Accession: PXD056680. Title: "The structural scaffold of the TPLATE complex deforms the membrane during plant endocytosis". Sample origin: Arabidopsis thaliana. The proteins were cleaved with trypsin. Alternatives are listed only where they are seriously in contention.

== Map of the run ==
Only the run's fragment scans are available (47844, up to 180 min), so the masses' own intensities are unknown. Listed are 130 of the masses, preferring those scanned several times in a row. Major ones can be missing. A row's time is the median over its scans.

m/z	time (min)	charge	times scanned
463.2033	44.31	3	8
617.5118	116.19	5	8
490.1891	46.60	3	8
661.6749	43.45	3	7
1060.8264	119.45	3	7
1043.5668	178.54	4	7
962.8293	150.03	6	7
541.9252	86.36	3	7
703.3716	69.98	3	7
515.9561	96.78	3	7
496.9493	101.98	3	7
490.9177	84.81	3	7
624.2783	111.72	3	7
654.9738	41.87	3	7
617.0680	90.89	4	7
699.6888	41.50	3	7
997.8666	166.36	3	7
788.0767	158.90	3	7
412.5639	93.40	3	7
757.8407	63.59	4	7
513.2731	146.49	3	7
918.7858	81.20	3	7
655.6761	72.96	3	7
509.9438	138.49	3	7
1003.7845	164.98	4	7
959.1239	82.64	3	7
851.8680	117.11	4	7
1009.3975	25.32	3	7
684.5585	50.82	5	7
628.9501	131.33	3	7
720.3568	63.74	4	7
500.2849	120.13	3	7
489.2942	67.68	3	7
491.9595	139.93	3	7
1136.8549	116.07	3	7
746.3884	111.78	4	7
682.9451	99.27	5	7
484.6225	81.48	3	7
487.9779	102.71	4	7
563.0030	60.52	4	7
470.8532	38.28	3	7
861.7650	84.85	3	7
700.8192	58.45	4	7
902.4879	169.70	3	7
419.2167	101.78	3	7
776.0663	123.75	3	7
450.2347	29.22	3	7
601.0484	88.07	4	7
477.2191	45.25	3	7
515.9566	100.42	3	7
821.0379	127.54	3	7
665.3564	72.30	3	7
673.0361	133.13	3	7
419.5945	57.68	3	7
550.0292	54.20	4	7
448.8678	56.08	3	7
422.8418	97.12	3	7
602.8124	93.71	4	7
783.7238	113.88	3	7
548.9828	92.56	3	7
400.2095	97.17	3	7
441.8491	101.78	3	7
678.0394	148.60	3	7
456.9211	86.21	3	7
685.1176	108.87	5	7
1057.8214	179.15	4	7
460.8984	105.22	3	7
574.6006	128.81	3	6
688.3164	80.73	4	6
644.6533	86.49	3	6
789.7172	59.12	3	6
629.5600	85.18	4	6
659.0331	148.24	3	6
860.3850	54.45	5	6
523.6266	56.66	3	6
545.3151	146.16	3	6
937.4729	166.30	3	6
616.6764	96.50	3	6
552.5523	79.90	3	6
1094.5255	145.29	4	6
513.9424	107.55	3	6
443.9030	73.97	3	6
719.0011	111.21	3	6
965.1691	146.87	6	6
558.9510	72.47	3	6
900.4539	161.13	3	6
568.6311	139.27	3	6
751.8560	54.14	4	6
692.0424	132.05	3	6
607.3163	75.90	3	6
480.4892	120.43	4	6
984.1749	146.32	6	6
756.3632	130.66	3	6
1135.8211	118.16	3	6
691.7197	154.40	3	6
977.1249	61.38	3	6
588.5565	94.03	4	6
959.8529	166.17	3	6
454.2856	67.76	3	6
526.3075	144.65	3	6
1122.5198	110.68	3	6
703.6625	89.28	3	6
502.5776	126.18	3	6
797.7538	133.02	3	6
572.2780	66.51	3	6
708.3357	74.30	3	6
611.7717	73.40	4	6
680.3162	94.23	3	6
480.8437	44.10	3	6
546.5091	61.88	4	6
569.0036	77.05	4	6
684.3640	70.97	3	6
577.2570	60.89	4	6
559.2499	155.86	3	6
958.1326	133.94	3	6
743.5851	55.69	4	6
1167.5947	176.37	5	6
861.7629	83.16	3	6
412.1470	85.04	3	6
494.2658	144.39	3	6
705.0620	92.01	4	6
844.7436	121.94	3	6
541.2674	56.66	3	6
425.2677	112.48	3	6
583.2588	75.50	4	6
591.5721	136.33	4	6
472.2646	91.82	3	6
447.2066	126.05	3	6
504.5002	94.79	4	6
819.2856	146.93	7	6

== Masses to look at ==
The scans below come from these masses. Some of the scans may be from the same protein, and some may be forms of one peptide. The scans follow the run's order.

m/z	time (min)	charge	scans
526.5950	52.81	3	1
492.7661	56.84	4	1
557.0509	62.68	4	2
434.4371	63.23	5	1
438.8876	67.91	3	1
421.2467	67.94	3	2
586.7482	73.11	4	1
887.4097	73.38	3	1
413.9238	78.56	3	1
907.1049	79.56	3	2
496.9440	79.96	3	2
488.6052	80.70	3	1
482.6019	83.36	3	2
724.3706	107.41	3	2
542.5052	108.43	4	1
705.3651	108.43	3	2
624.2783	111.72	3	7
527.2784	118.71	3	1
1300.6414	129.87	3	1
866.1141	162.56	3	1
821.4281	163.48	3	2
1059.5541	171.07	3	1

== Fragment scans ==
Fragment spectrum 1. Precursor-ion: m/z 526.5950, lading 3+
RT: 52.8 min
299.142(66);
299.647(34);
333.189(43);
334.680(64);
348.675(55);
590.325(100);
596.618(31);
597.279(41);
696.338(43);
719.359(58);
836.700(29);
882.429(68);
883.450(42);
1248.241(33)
Peak labels: y3 333.189, y6 590.325, y7 719.359, y8 882.429, b5 597.279, b5^2+ 299.142, b6 696.338, b6^2+ 348.675
Putative peptide: PSFHQVYESGLGTR, strong, 90%

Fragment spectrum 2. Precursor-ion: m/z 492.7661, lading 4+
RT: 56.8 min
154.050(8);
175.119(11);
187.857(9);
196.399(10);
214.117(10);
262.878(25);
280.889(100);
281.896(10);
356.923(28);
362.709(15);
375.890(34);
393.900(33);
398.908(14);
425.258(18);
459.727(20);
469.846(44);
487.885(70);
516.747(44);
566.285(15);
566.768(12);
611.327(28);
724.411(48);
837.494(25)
Peak labels: y1 175.119, y3 425.258, y5 611.327, y6 724.411, y6^2+ 362.709, y7 837.494, b8^2+ 459.727, b9^2+ 516.747, b10^2+ 566.285
Putative peptide: HVHISESQNVIIADHIR, strong, 90%

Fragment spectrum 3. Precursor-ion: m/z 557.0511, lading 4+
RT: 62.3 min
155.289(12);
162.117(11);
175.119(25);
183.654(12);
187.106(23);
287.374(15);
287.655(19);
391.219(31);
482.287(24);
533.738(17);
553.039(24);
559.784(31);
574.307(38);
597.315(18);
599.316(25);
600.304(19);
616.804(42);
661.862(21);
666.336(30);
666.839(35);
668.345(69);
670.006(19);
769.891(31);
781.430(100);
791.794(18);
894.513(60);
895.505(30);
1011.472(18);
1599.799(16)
Peak labels: y1 175.119, y3 482.287, y4 597.315, y5 668.345, y6 781.430, y6^2+ 391.219, y7 894.513, y11^2+ 661.862, y13^2+ 769.891, b5 574.307, b5^2+ 287.655, b10^2+ 559.784, b11^2+ 616.804, b12^2+ 666.336, b12^2+ iso1 666.839
Putative peptide: LSHVHISESQNVIIADH(+57.02)IR, moderate, 70%

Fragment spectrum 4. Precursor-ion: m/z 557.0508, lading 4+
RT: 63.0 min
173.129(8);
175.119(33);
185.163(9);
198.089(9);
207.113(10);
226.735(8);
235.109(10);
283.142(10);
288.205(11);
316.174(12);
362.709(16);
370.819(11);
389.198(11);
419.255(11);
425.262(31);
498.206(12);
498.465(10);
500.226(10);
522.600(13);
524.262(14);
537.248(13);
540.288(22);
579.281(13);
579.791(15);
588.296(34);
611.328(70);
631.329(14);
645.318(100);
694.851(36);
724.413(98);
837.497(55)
Peak labels: y1 175.119, y2 288.205, y3 425.262, y4 540.288, y5 611.328, y6 724.413, y6^2+ 362.709, y7 837.497, y7^2+ 419.255, b5 631.329, b5^2+ 316.174, b9^2+ 524.262, b10^2+ 588.296, b11^2+ 645.318, b12^2+ 694.851, b10-NH3^2+ 579.791
Putative peptide: (+57.02)-LSHVHISESQNVIIADHIR, weak, 40%; else LSHVH(+57.02)ISESQNVIIADHIR, very weak, 15%; else LSH(+57.02)VHISESQNVIIADHIR, very weak, 15%

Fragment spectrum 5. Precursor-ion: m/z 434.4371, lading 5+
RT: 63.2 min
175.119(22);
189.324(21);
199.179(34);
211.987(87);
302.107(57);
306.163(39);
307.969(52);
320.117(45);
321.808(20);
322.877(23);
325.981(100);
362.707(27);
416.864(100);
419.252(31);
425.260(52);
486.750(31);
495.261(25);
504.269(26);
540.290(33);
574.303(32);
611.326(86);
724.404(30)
Compared with scan 2, this peptide measures about 200.11 Da heavier. Recurring here: scan 2's y1, y3, y5, y6 and y6^2+.
Peak labels: y1 175.119, y3 425.260, y4 540.290, y5 611.326, y5^2+ 306.163, y6 724.404, y6^2+ 362.707, y7^2+ 419.252, b5 574.303, b9-H2O^2+ 486.750
Putative peptide: LSHVHISESQNVIIADHIR, strong, 90%

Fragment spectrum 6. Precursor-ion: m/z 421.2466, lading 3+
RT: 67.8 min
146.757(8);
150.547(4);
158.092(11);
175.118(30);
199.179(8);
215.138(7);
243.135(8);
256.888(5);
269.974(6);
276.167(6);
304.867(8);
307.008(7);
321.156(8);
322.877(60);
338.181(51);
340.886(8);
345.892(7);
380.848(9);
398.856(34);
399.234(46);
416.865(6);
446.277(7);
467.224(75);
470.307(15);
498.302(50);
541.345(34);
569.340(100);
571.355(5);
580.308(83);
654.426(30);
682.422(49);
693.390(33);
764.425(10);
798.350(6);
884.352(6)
Peak labels: y1 175.118, y2 338.181, y3 467.224, y4 580.308, y5 693.390, y6 764.425, b3 399.234, b4 498.302, b5 569.340, b6 682.422, y1-NH3 158.092, y2-NH3 321.156, b5-H2O^2+ 276.167, a4 470.307, a5 541.345, a6 654.426, internal IE-CO 215.138, internal IE 243.135
Putative peptide: RIEVALIEYR, very strong, 99%

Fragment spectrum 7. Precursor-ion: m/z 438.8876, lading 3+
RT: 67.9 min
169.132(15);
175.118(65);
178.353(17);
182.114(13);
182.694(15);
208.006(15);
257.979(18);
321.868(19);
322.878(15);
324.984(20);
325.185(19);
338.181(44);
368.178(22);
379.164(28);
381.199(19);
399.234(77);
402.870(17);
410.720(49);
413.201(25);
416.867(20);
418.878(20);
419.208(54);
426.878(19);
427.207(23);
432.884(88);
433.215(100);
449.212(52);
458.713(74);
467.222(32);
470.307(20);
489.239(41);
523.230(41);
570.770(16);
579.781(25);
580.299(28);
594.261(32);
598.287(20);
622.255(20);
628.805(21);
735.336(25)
Peak labels: no assignments
Putative peptide: no confident match

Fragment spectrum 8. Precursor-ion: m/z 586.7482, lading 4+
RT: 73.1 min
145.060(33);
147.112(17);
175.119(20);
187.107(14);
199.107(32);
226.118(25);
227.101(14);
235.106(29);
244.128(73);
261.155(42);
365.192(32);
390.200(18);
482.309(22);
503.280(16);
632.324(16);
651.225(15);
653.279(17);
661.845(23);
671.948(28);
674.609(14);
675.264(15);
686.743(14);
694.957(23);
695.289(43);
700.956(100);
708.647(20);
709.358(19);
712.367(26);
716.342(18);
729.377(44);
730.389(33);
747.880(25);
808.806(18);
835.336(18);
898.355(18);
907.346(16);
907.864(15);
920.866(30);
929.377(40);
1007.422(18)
Peak labels: y1 147.112, y2 261.155, y3 390.200, y4 503.280, y5 632.324, y6 729.377, y6^2+ 365.192, y14^2+ 835.336, y16^2+ 929.377, y18^2+ 1007.422, y18^3+ 671.948, y19^3+ 700.956, b2 145.060, b3 244.128, y16-NH3^2+ 920.866, b3-H2O 226.118, internal VS 187.107, internal PE-CO 199.107, internal PE 227.101, internal SF 235.106
Putative peptide: SGVSGVTSFHSIC(+57.02)GDAPEIENK, carrying an iron(III) ion in place of three protons (+52.911 Da) at an undetermined site, strong, 90%

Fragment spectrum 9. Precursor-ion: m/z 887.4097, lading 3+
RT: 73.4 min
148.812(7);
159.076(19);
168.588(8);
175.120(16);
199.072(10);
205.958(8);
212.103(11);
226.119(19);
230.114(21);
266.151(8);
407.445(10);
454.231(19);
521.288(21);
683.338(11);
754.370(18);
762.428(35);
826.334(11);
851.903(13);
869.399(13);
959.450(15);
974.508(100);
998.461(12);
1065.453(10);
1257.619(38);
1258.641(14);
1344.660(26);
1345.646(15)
Peak labels: y1 175.120, y4 521.288, y6 762.428, y8 974.508, b2 226.119, b4 454.231, b7 683.338, b8 754.370, b9 869.399, internal TG 159.076, internal TQ-H2O 212.103, internal TQ 230.114
Putative peptide: PQLDTGAADESEAGDTQPDLQAQFR, strong, 90%

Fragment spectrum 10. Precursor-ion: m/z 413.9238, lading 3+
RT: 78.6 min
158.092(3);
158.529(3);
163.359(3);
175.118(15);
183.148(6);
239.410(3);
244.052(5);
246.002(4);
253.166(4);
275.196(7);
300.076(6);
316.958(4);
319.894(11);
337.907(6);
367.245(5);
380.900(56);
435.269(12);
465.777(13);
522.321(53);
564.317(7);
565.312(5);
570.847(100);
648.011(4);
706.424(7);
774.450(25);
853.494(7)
Peak labels: y1 175.118, y3 435.269, y4 564.317, y6 774.450, y7^2+ 465.777, y8^2+ 522.321, y9^2+ 570.847, y9^3+ 380.900, y1-NH3 158.092, internal PLR 367.245, internal PLRPIE 706.424
Putative peptide: VPLRPIEFIR, very strong, 99%

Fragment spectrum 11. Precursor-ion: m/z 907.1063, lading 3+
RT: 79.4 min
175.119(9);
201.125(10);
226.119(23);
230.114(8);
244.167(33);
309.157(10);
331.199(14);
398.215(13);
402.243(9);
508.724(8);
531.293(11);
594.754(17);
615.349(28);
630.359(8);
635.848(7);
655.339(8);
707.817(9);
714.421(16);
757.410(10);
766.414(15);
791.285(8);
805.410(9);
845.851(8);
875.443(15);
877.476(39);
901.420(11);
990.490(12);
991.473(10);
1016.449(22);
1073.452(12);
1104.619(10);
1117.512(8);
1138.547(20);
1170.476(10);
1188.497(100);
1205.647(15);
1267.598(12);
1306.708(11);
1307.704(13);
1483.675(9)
Peak labels: y2 244.167, y3 331.199, y6 615.349, y7 714.421, y8 877.476, y10 1104.619, y11 1205.647, y12 1306.708, y14^2+ 766.414, b4 398.215, b9 901.420, b10 1016.449, b10^2+ 508.724, b11 1073.452, b12 1188.497, b12^2+ 594.754, y14-H2O^2+ 757.410, b12-H2O 1170.476, internal LS 201.125, internal PQ 226.119, internal QT 230.114, y12 iso1 1307.704
Putative peptide: PSGRPGSFDDGDPQTTNLYVGNLSPK, very strong, 99%

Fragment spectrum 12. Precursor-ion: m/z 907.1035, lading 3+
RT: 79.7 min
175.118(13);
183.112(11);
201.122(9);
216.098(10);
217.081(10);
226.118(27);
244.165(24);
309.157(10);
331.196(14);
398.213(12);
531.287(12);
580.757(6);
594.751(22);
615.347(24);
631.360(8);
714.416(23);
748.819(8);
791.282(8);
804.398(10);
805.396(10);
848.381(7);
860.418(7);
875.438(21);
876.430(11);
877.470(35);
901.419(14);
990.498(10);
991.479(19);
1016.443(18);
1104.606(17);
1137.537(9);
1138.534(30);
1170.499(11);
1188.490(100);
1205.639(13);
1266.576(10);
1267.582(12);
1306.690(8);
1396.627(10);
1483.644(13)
Same precursor as scan 11 and at about the same time. Recurring here: scan 11's y2, y3, y6, y7, y8, y10, y11 and y12.
Peak labels: y2 244.165, y3 331.196, y6 615.347, y7 714.416, y8 877.470, y10 1104.606, y11 1205.639, y12 1306.690, b4 398.213, b9 901.419, b10 1016.443, b12 1188.490, b12^2+ 594.751, b22^2+ 1138.534, b12-H2O 1170.499, b15-H2O^2+ 748.819, internal LS-H2O 183.112, internal LS 201.122, internal TN 216.098, internal PQ 226.118
Putative peptide: PSGRPGSFDDGDPQTTNLYVGNLSPK, very strong, 99%

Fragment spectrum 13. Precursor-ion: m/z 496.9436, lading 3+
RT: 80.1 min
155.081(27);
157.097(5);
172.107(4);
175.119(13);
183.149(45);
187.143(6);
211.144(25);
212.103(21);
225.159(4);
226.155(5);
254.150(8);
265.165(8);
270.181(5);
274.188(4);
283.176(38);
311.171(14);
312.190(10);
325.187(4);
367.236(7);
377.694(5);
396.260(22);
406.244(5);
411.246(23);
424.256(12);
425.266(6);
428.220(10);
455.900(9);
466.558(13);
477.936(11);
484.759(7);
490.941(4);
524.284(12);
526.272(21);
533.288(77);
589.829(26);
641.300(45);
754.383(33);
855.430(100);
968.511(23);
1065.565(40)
Peak labels: y1 175.119, y2 274.188, y3 411.246, y4 526.272, y5 641.300, y6 754.383, y6^2+ 377.694, y7 855.430, y7^2+ 428.220, y8 968.511, y8^2+ 484.759, y9 1065.565, y9^2+ 533.288, y10^2+ 589.829, y13^3+ 477.936, b2 155.081, b3 212.103, b4 311.171, b5 424.256, y9-H2O^2+ 524.284, b5-H2O 406.244, a4 283.176, a5 396.260, parent-H2O^3+ 490.941, internal GV 157.097, internal LP-CO 183.149, internal LP 211.144, internal PGV 254.150, internal GVL 270.181, internal PIT 312.190, internal PGVL 367.236
Putative peptide: GPGVLPITIDDHVR, very strong, 99%

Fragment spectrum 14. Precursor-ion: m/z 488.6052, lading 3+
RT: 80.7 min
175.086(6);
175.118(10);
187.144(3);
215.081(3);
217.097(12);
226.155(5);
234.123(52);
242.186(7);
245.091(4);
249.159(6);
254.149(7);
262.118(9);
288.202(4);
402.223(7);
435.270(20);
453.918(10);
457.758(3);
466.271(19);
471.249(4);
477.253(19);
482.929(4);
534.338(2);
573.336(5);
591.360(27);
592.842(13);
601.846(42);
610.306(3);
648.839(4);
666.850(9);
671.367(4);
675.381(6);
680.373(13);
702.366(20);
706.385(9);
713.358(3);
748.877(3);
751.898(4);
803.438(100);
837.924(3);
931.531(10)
Peak labels: y1 175.118, y2 288.202, y3 435.270, y4 534.338, y5 591.360, y6 706.385, y7 803.438, y7^2+ 402.223, y8 931.531, y8^2+ 466.271, y10^2+ 573.336, y11^2+ 601.846, y12^2+ 675.381, b2 262.118, y8-NH3^2+ 457.758, y11-H2O^2+ 592.842, b2-NH3 245.091, a2 234.123, parent-NH3^3+ 482.929, internal KP 226.155, internal IK 242.186
Putative peptide: NFGTIKPDGVFLR, very strong, 99%

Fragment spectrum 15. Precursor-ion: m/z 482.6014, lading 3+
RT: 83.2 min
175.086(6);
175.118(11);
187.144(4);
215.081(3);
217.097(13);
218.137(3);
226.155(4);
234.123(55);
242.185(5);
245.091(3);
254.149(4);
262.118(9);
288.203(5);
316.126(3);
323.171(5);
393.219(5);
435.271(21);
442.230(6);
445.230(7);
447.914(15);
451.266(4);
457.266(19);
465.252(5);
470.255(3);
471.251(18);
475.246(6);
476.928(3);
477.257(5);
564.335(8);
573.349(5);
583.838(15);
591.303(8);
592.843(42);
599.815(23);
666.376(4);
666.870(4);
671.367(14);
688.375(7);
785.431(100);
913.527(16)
Against scan 14, this peptide measures about 18.01 Da lighter. Recurring here: scan 14's b2, y1, y2 and y3. Moved by the same mass, divided by the ion's charge: that scan's y6 to 688.375, y7 to 785.431, y7^2+ to 393.219, y8 to 913.527, y8^2+ to 457.266.
Peak labels: y1 175.118, y2 288.203, y3 435.271, y3^2+ 218.137, y6 688.375, y7 785.431, y7^2+ 393.219, y8 913.527, y8^2+ 457.266, y10^2+ 564.335, y11^2+ 592.843, y12^2+ 666.376, b2 262.118, y11-H2O^2+ 583.838, b2-NH3 245.091, a2 234.123, parent-NH3^3+ 476.928, internal KP 226.155, internal IK 242.185, internal KPD(-18.01) 323.171
Putative peptide: NFGTIKPD(-18.01)GVFLR, weak, 60%

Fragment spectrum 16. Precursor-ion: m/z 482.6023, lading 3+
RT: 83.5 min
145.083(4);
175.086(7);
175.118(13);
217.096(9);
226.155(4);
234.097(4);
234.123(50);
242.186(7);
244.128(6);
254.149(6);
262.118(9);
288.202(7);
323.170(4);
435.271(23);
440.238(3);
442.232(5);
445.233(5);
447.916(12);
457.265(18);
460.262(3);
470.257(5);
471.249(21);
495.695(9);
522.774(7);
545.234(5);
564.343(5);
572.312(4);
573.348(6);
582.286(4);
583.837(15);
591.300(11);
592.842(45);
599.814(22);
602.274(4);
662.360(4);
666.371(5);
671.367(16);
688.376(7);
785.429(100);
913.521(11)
Relative to scan 14, this peptide measures about 18.01 Da lighter. Recurring here: that scan's b2, y1, y2 and y3. Moved by the same mass, divided by the ion's charge: scan 14's y6 to 688.376, y7 to 785.429, y8 to 913.521, y8^2+ to 457.265, y11^2+ to 592.842.
Peak labels: y1 175.118, y2 288.202, y3 435.271, y6 688.376, y7 785.429, y8 913.521, y8^2+ 457.265, y11^2+ 592.842, y12^2+ 666.371, b2 262.118, y11-H2O^2+ 583.837, a2 234.123, internal KP 226.155, internal IK 242.186, internal KPD(-18.01) 323.170
Putative peptide: NFGTIKPD(-18.01)GVFLR, weak, 60%

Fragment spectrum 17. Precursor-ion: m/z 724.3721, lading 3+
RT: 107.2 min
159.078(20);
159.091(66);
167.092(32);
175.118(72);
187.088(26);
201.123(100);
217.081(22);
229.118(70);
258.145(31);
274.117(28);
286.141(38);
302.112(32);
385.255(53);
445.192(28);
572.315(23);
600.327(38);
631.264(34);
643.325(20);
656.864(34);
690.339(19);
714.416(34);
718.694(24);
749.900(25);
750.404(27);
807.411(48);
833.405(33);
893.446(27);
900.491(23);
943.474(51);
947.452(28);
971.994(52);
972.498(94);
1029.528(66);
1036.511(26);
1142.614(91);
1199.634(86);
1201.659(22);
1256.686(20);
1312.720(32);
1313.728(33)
Peak labels: y1 175.118, y3 385.255, y6 714.416, y7 900.491, y8 1029.528, y9 1142.614, y10 1199.634, y10^2+ 600.327, y11 1312.720, y11^2+ 656.864, y12^2+ 749.900, y13^2+ 807.411, y16^2+ 971.994, y17^2+ 1036.511, b2 229.118, b4 445.192, a2 201.123, parent-NH3^3+ 718.694, internal TD 217.081, internal DW-CO 274.117, internal DW 302.112, immonium W 159.091, y12^2+ iso1 750.404, y16^2+ iso1 972.498, y11 iso1 1313.728
Putative peptide: VETDIDWLGIEE(+57.02)SNKPIR, moderate, 70%

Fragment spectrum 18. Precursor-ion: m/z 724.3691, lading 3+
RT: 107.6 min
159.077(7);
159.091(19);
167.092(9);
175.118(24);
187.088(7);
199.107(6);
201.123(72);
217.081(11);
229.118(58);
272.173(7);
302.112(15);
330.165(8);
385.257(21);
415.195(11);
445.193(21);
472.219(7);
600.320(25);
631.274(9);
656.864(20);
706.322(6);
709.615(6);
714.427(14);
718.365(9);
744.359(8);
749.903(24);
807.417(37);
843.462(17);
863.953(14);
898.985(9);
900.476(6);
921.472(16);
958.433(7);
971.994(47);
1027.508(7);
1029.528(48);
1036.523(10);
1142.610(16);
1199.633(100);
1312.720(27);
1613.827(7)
Peak labels: y1 175.118, y3 385.257, y6 714.427, y7 843.462, y8 1029.528, y9 1142.610, y10 1199.633, y10^2+ 600.320, y11 1312.720, y11^2+ 656.864, y12^2+ 749.903, y13 1613.827, y13^2+ 807.417, y14^2+ 863.953, y15^2+ 921.472, y16^2+ 971.994, y17^2+ 1036.523, b2 229.118, b3 330.165, b4 445.193, y17-H2O^2+ 1027.508, a2 201.123, parent-H2O^3+ 718.365, internal TD 217.081, internal DW 302.112, internal IDW 415.195, internal DWLG 472.219, immonium W 159.091
Putative peptide: VETDIDWLGIE(+57.02)ESNKPIR, moderate, 65%; else VETDIDWLGIEE(+57.02)SNKPIR, very weak, 10%

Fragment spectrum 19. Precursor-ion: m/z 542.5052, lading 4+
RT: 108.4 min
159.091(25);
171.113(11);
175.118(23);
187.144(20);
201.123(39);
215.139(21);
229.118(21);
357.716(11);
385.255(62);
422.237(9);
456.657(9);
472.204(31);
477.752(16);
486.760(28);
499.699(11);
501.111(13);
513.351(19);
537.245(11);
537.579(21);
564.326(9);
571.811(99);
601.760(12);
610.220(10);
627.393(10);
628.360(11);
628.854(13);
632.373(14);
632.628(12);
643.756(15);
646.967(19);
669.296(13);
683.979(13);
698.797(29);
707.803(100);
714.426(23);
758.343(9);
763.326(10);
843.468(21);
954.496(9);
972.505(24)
Peak labels: y1 175.118, y3 385.255, y4 513.351, y5 627.393, y6 714.426, y6^2+ 357.716, y7 843.468, y7^2+ 422.237, y8 972.505, y8^2+ 486.760, y10^2+ 571.811, y11^2+ 628.360, y13^3+ 537.245, y16^3+ 646.967, b2 229.118, y8-H2O 954.496, y8-H2O^2+ 477.752, a2 201.123, internal LG 171.113, immonium W 159.091, y13^3+ iso1 537.579
Putative peptide: VETDIDWLGIEESNKPIR + an iron(III) ion in place of three protons (+52.911 Da) (site open), strong, 90%

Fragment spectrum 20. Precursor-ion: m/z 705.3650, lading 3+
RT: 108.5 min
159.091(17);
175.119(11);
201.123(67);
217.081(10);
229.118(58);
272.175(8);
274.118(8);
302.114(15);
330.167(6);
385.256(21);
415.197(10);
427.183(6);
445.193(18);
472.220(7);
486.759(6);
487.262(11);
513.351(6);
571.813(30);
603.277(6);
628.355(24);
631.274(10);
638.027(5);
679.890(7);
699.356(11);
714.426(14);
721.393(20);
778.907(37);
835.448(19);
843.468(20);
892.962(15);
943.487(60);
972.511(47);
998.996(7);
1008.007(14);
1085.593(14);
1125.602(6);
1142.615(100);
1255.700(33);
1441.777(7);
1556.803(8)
Relative to scan 19, this peptide measures about 52.92 Da lighter. The peaks in common include scan 19's y3, y4, y6, y7, y8, y8^2+, y10^2+ and y11^2+.
Peak labels: y1 175.119, y3 385.256, y4 513.351, y6 714.426, y7 843.468, y8 972.511, y8^2+ 486.759, y9 1085.593, y10 1142.615, y10^2+ 571.813, y11 1255.700, y11^2+ 628.355, y12 1441.777, y12^2+ 721.393, y13 1556.803, y13^2+ 778.907, y14^2+ 835.448, y15^2+ 892.962, y16^2+ 943.487, y17^2+ 1008.007, b2 229.118, b3 330.167, b4 445.193, y17-H2O^2+ 998.996, b4-H2O 427.183, a2 201.123, parent-H2O^3+ 699.356, internal TD 217.081, internal DW-CO 274.118, internal DW 302.114, internal IDW 415.197, internal DWLG 472.220, immonium W 159.091
Putative peptide: VETDIDWLGIEESNKPIR, very strong, 99%

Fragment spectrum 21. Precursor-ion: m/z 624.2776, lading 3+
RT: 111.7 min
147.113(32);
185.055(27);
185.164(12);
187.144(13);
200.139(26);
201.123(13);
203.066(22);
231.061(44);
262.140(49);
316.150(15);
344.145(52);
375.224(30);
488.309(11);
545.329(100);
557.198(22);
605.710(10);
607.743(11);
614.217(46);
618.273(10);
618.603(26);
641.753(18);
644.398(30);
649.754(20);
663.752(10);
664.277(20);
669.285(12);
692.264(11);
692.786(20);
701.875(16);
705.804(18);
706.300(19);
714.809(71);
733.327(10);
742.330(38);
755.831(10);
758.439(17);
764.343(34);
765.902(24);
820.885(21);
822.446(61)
Peak labels: no assignments
Putative peptide: not identified

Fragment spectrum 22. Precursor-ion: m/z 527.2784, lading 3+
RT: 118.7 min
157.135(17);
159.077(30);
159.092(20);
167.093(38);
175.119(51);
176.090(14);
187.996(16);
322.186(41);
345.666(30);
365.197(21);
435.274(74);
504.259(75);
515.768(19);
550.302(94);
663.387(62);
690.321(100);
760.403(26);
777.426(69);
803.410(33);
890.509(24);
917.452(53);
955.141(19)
Peak labels: y1 175.119, y2 322.186, y3 435.274, y4 550.302, y5 663.387, y6 777.426, y7 890.509, b4 504.259, b5 690.321, b5^2+ 345.666, b6 803.410, b7 917.452, b8^2+ 515.768, y6-NH3 760.403
Putative peptide: ARFEE(+57.02)LNIDLFR, weak, 55%; else (+57.02)-ARFEELNIDLFR, very weak, 20%

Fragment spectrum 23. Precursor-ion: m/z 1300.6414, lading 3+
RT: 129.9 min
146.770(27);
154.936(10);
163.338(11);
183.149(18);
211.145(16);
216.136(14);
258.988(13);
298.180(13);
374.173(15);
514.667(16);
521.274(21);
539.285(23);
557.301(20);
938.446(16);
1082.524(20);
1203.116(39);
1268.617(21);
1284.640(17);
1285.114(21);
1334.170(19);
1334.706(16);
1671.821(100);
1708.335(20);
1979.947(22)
Peak labels: y19 1979.947, y24^2+ 1284.640, y25^2+ 1334.170, y31^2+ 1671.821, b6 557.301, b23^2+ 1203.116, b6-H2O 539.285, internal PL-CO 183.149, internal PL 211.145, internal SK 216.136, internal PEF 374.173
Putative peptide: TSSPLAPEFSSQVYPLSKPVDSSVQTSSEATLNTTSR with an M+1 precursor, weak, 60%

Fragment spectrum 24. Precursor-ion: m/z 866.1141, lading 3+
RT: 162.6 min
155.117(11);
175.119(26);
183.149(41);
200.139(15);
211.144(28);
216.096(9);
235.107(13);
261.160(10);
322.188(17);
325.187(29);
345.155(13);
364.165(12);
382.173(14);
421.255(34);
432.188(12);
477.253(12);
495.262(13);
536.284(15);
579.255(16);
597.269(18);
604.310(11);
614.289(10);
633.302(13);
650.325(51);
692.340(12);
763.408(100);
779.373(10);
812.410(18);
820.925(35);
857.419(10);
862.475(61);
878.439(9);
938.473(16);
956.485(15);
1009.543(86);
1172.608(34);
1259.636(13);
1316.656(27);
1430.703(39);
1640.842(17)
Peak labels: y1 175.119, y2 322.188, y3 421.255, y4 536.284, y5 650.325, y6 763.408, y7 862.475, y8 1009.543, y9 1172.608, y10 1259.636, y11 1316.656, y12 1430.703, y14 1640.842, y14^2+ 820.925, b2 235.107, b5 597.269, b7 857.419, b8 956.485, y5-NH3 633.302, y14-NH3^2+ 812.410, b3-H2O 345.155, b4-H2O 432.188, b5-H2O 579.255, b8-H2O 938.473, internal PL-CO 183.149, internal PL 211.144, internal SQ 216.096, internal FL 261.160, internal PLN 325.187, internal SFF-H2O 364.165, internal SFF 382.173, internal SFFL 495.262
Putative peptide: FSQSFFLVPLNGSYFVLNDVFR, very strong, 99%

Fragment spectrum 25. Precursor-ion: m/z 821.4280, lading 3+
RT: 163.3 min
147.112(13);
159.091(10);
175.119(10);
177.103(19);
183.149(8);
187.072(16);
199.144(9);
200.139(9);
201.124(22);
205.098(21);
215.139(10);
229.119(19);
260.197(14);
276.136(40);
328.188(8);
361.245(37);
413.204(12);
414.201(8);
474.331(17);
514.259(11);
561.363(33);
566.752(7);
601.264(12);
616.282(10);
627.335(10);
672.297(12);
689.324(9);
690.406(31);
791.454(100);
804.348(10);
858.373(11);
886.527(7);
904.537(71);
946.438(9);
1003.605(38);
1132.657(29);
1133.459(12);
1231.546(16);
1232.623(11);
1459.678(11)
Peak labels: y1 147.112, y2 260.197, y3 361.245, y4 474.331, y5 561.363, y6 690.406, y7 791.454, y8 904.537, y9 1003.605, y10 1132.657, b2 205.098, b3 276.136, b7 689.324, b8 804.348, b10 946.438, b13 1231.546, b15 1459.678, y8-H2O 886.527, b6-NH3 601.264, b7-NH3 672.297, b9-NH3 858.373, a2 177.103, internal AD 187.072, internal VV 199.144, internal SL 201.124, internal LT 215.139, internal LD 229.119, internal EVV 328.188, internal ALDN 414.201
Putative peptide: GFALDNADAAGEVVEVLTESLTLK, very strong, 99%

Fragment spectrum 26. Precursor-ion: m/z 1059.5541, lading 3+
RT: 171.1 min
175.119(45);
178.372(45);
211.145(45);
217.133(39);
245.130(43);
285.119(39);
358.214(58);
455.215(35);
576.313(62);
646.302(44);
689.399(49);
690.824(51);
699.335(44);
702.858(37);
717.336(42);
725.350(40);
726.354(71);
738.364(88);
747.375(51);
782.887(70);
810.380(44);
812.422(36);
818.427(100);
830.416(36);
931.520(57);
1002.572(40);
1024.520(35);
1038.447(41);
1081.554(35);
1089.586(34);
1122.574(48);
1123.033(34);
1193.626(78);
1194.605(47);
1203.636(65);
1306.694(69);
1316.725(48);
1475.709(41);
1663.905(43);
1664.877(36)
Peak labels: y1 175.119, y6 576.313, y7 689.399, y8 818.427, y9 931.520, y10 1002.572, y11 1089.586, y12 1203.636, y13 1316.725, y3-NH3 358.214, b3-H2O 285.119
Putative peptide: SNTIAFDEDVPLFALNLINSAIELGGSSIR, strong, 90%

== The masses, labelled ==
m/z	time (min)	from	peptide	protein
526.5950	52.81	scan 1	PSFHQVYESGLGTR	Translation initiation factor eIF2B subunit gamma (Q1G3F7)
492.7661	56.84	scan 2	HVHISESQNVIIADHIR	GBF-interacting protein 1 N-terminal domain-containing protein (Q9LVK1)
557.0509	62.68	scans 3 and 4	LSHVHISESQNVIIADH(+57.02)IR (uncertain)	GBF-interacting protein 1 N-terminal domain-containing protein (Q9LVK1), if the peptide is right
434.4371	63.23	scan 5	LSHVHISESQNVIIADHIR	GBF-interacting protein 1 N-terminal domain-containing protein (Q9LVK1)
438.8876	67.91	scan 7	not assigned	-
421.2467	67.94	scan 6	RIEVALIEYR	RRC1
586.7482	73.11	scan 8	SGVSGVTSFHSIC(+57.02)GDAPEIENK, carrying an iron(III) ion in place of three protons (+52.911 Da) at an undetermined site	RRC1
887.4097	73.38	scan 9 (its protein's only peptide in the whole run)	PQLDTGAADESEAGDTQPDLQAQFR	At1g14650 (rests on one peptide)
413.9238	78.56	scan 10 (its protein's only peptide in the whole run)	VPLRPIEFIR	F14O23.23 protein (Q9M9G1) (rests on one peptide)
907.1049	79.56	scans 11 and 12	PSGRPGSFDDGDPQTTNLYVGNLSPK	RRC1
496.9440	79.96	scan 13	GPGVLPITIDDHVR	GBF-interacting protein 1 N-terminal domain-containing protein (Q9LVK1)
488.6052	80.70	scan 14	NFGTIKPDGVFLR	Nuclear transport factor 2 (NTF2) family protein with RNA binding (RRM-RBD-RNP motifs) domain-containing protein (A0A178UEZ1)
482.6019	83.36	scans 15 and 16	NFGTIKPD(-18.01)GVFLR (uncertain)	Nuclear transport factor 2 (NTF2) family protein with RNA binding (RRM-RBD-RNP motifs) domain-containing protein (A0A178UEZ1), if the peptide is right
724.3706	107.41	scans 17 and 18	VETDIDWLGIEE(+57.02)SNKPIR (uncertain)	POQ, if the peptide is right
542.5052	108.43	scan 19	VETDIDWLGIEESNKPIR + an iron(III) ion in place of three protons (+52.911 Da) (site open)	POQ
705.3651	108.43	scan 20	VETDIDWLGIEESNKPIR	POQ
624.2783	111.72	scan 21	not assigned	-
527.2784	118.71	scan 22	ARFEE(+57.02)LNIDLFR (uncertain)	HSP70-3, if the peptide is right
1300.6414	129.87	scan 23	TSSPLAPEFSSQVYPLSKPVDSSVQTSSEATLNTTSR with an M+1 precursor (uncertain)	POQ, if the peptide is right
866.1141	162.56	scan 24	FSQSFFLVPLNGSYFVLNDVFR	At1g13730 (Q9LMX6)
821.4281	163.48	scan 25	GFALDNADAAGEVVEVLTESLTLK	RRC1
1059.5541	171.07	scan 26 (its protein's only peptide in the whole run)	SNTIAFDEDVPLFALNLINSAIELGGSSIR	GN (rests on one peptide)

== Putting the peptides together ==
- Scans 2, 5 and 13: 3 peptides of GBF-interacting protein 1 N-terminal domain-containing protein (Q9LVK1). These scans cover residues 404-422 and 477-490 of its 870 residues. Scans 3 and 4 may belong here too.
- Scans 6, 8, 11, 12 and 25: 4 peptides of Protein RRC1 (RRC1, Q9C5J3). These scans cover residues 164-189, 464-487, 581-602 and 801-810 of its 946 residues.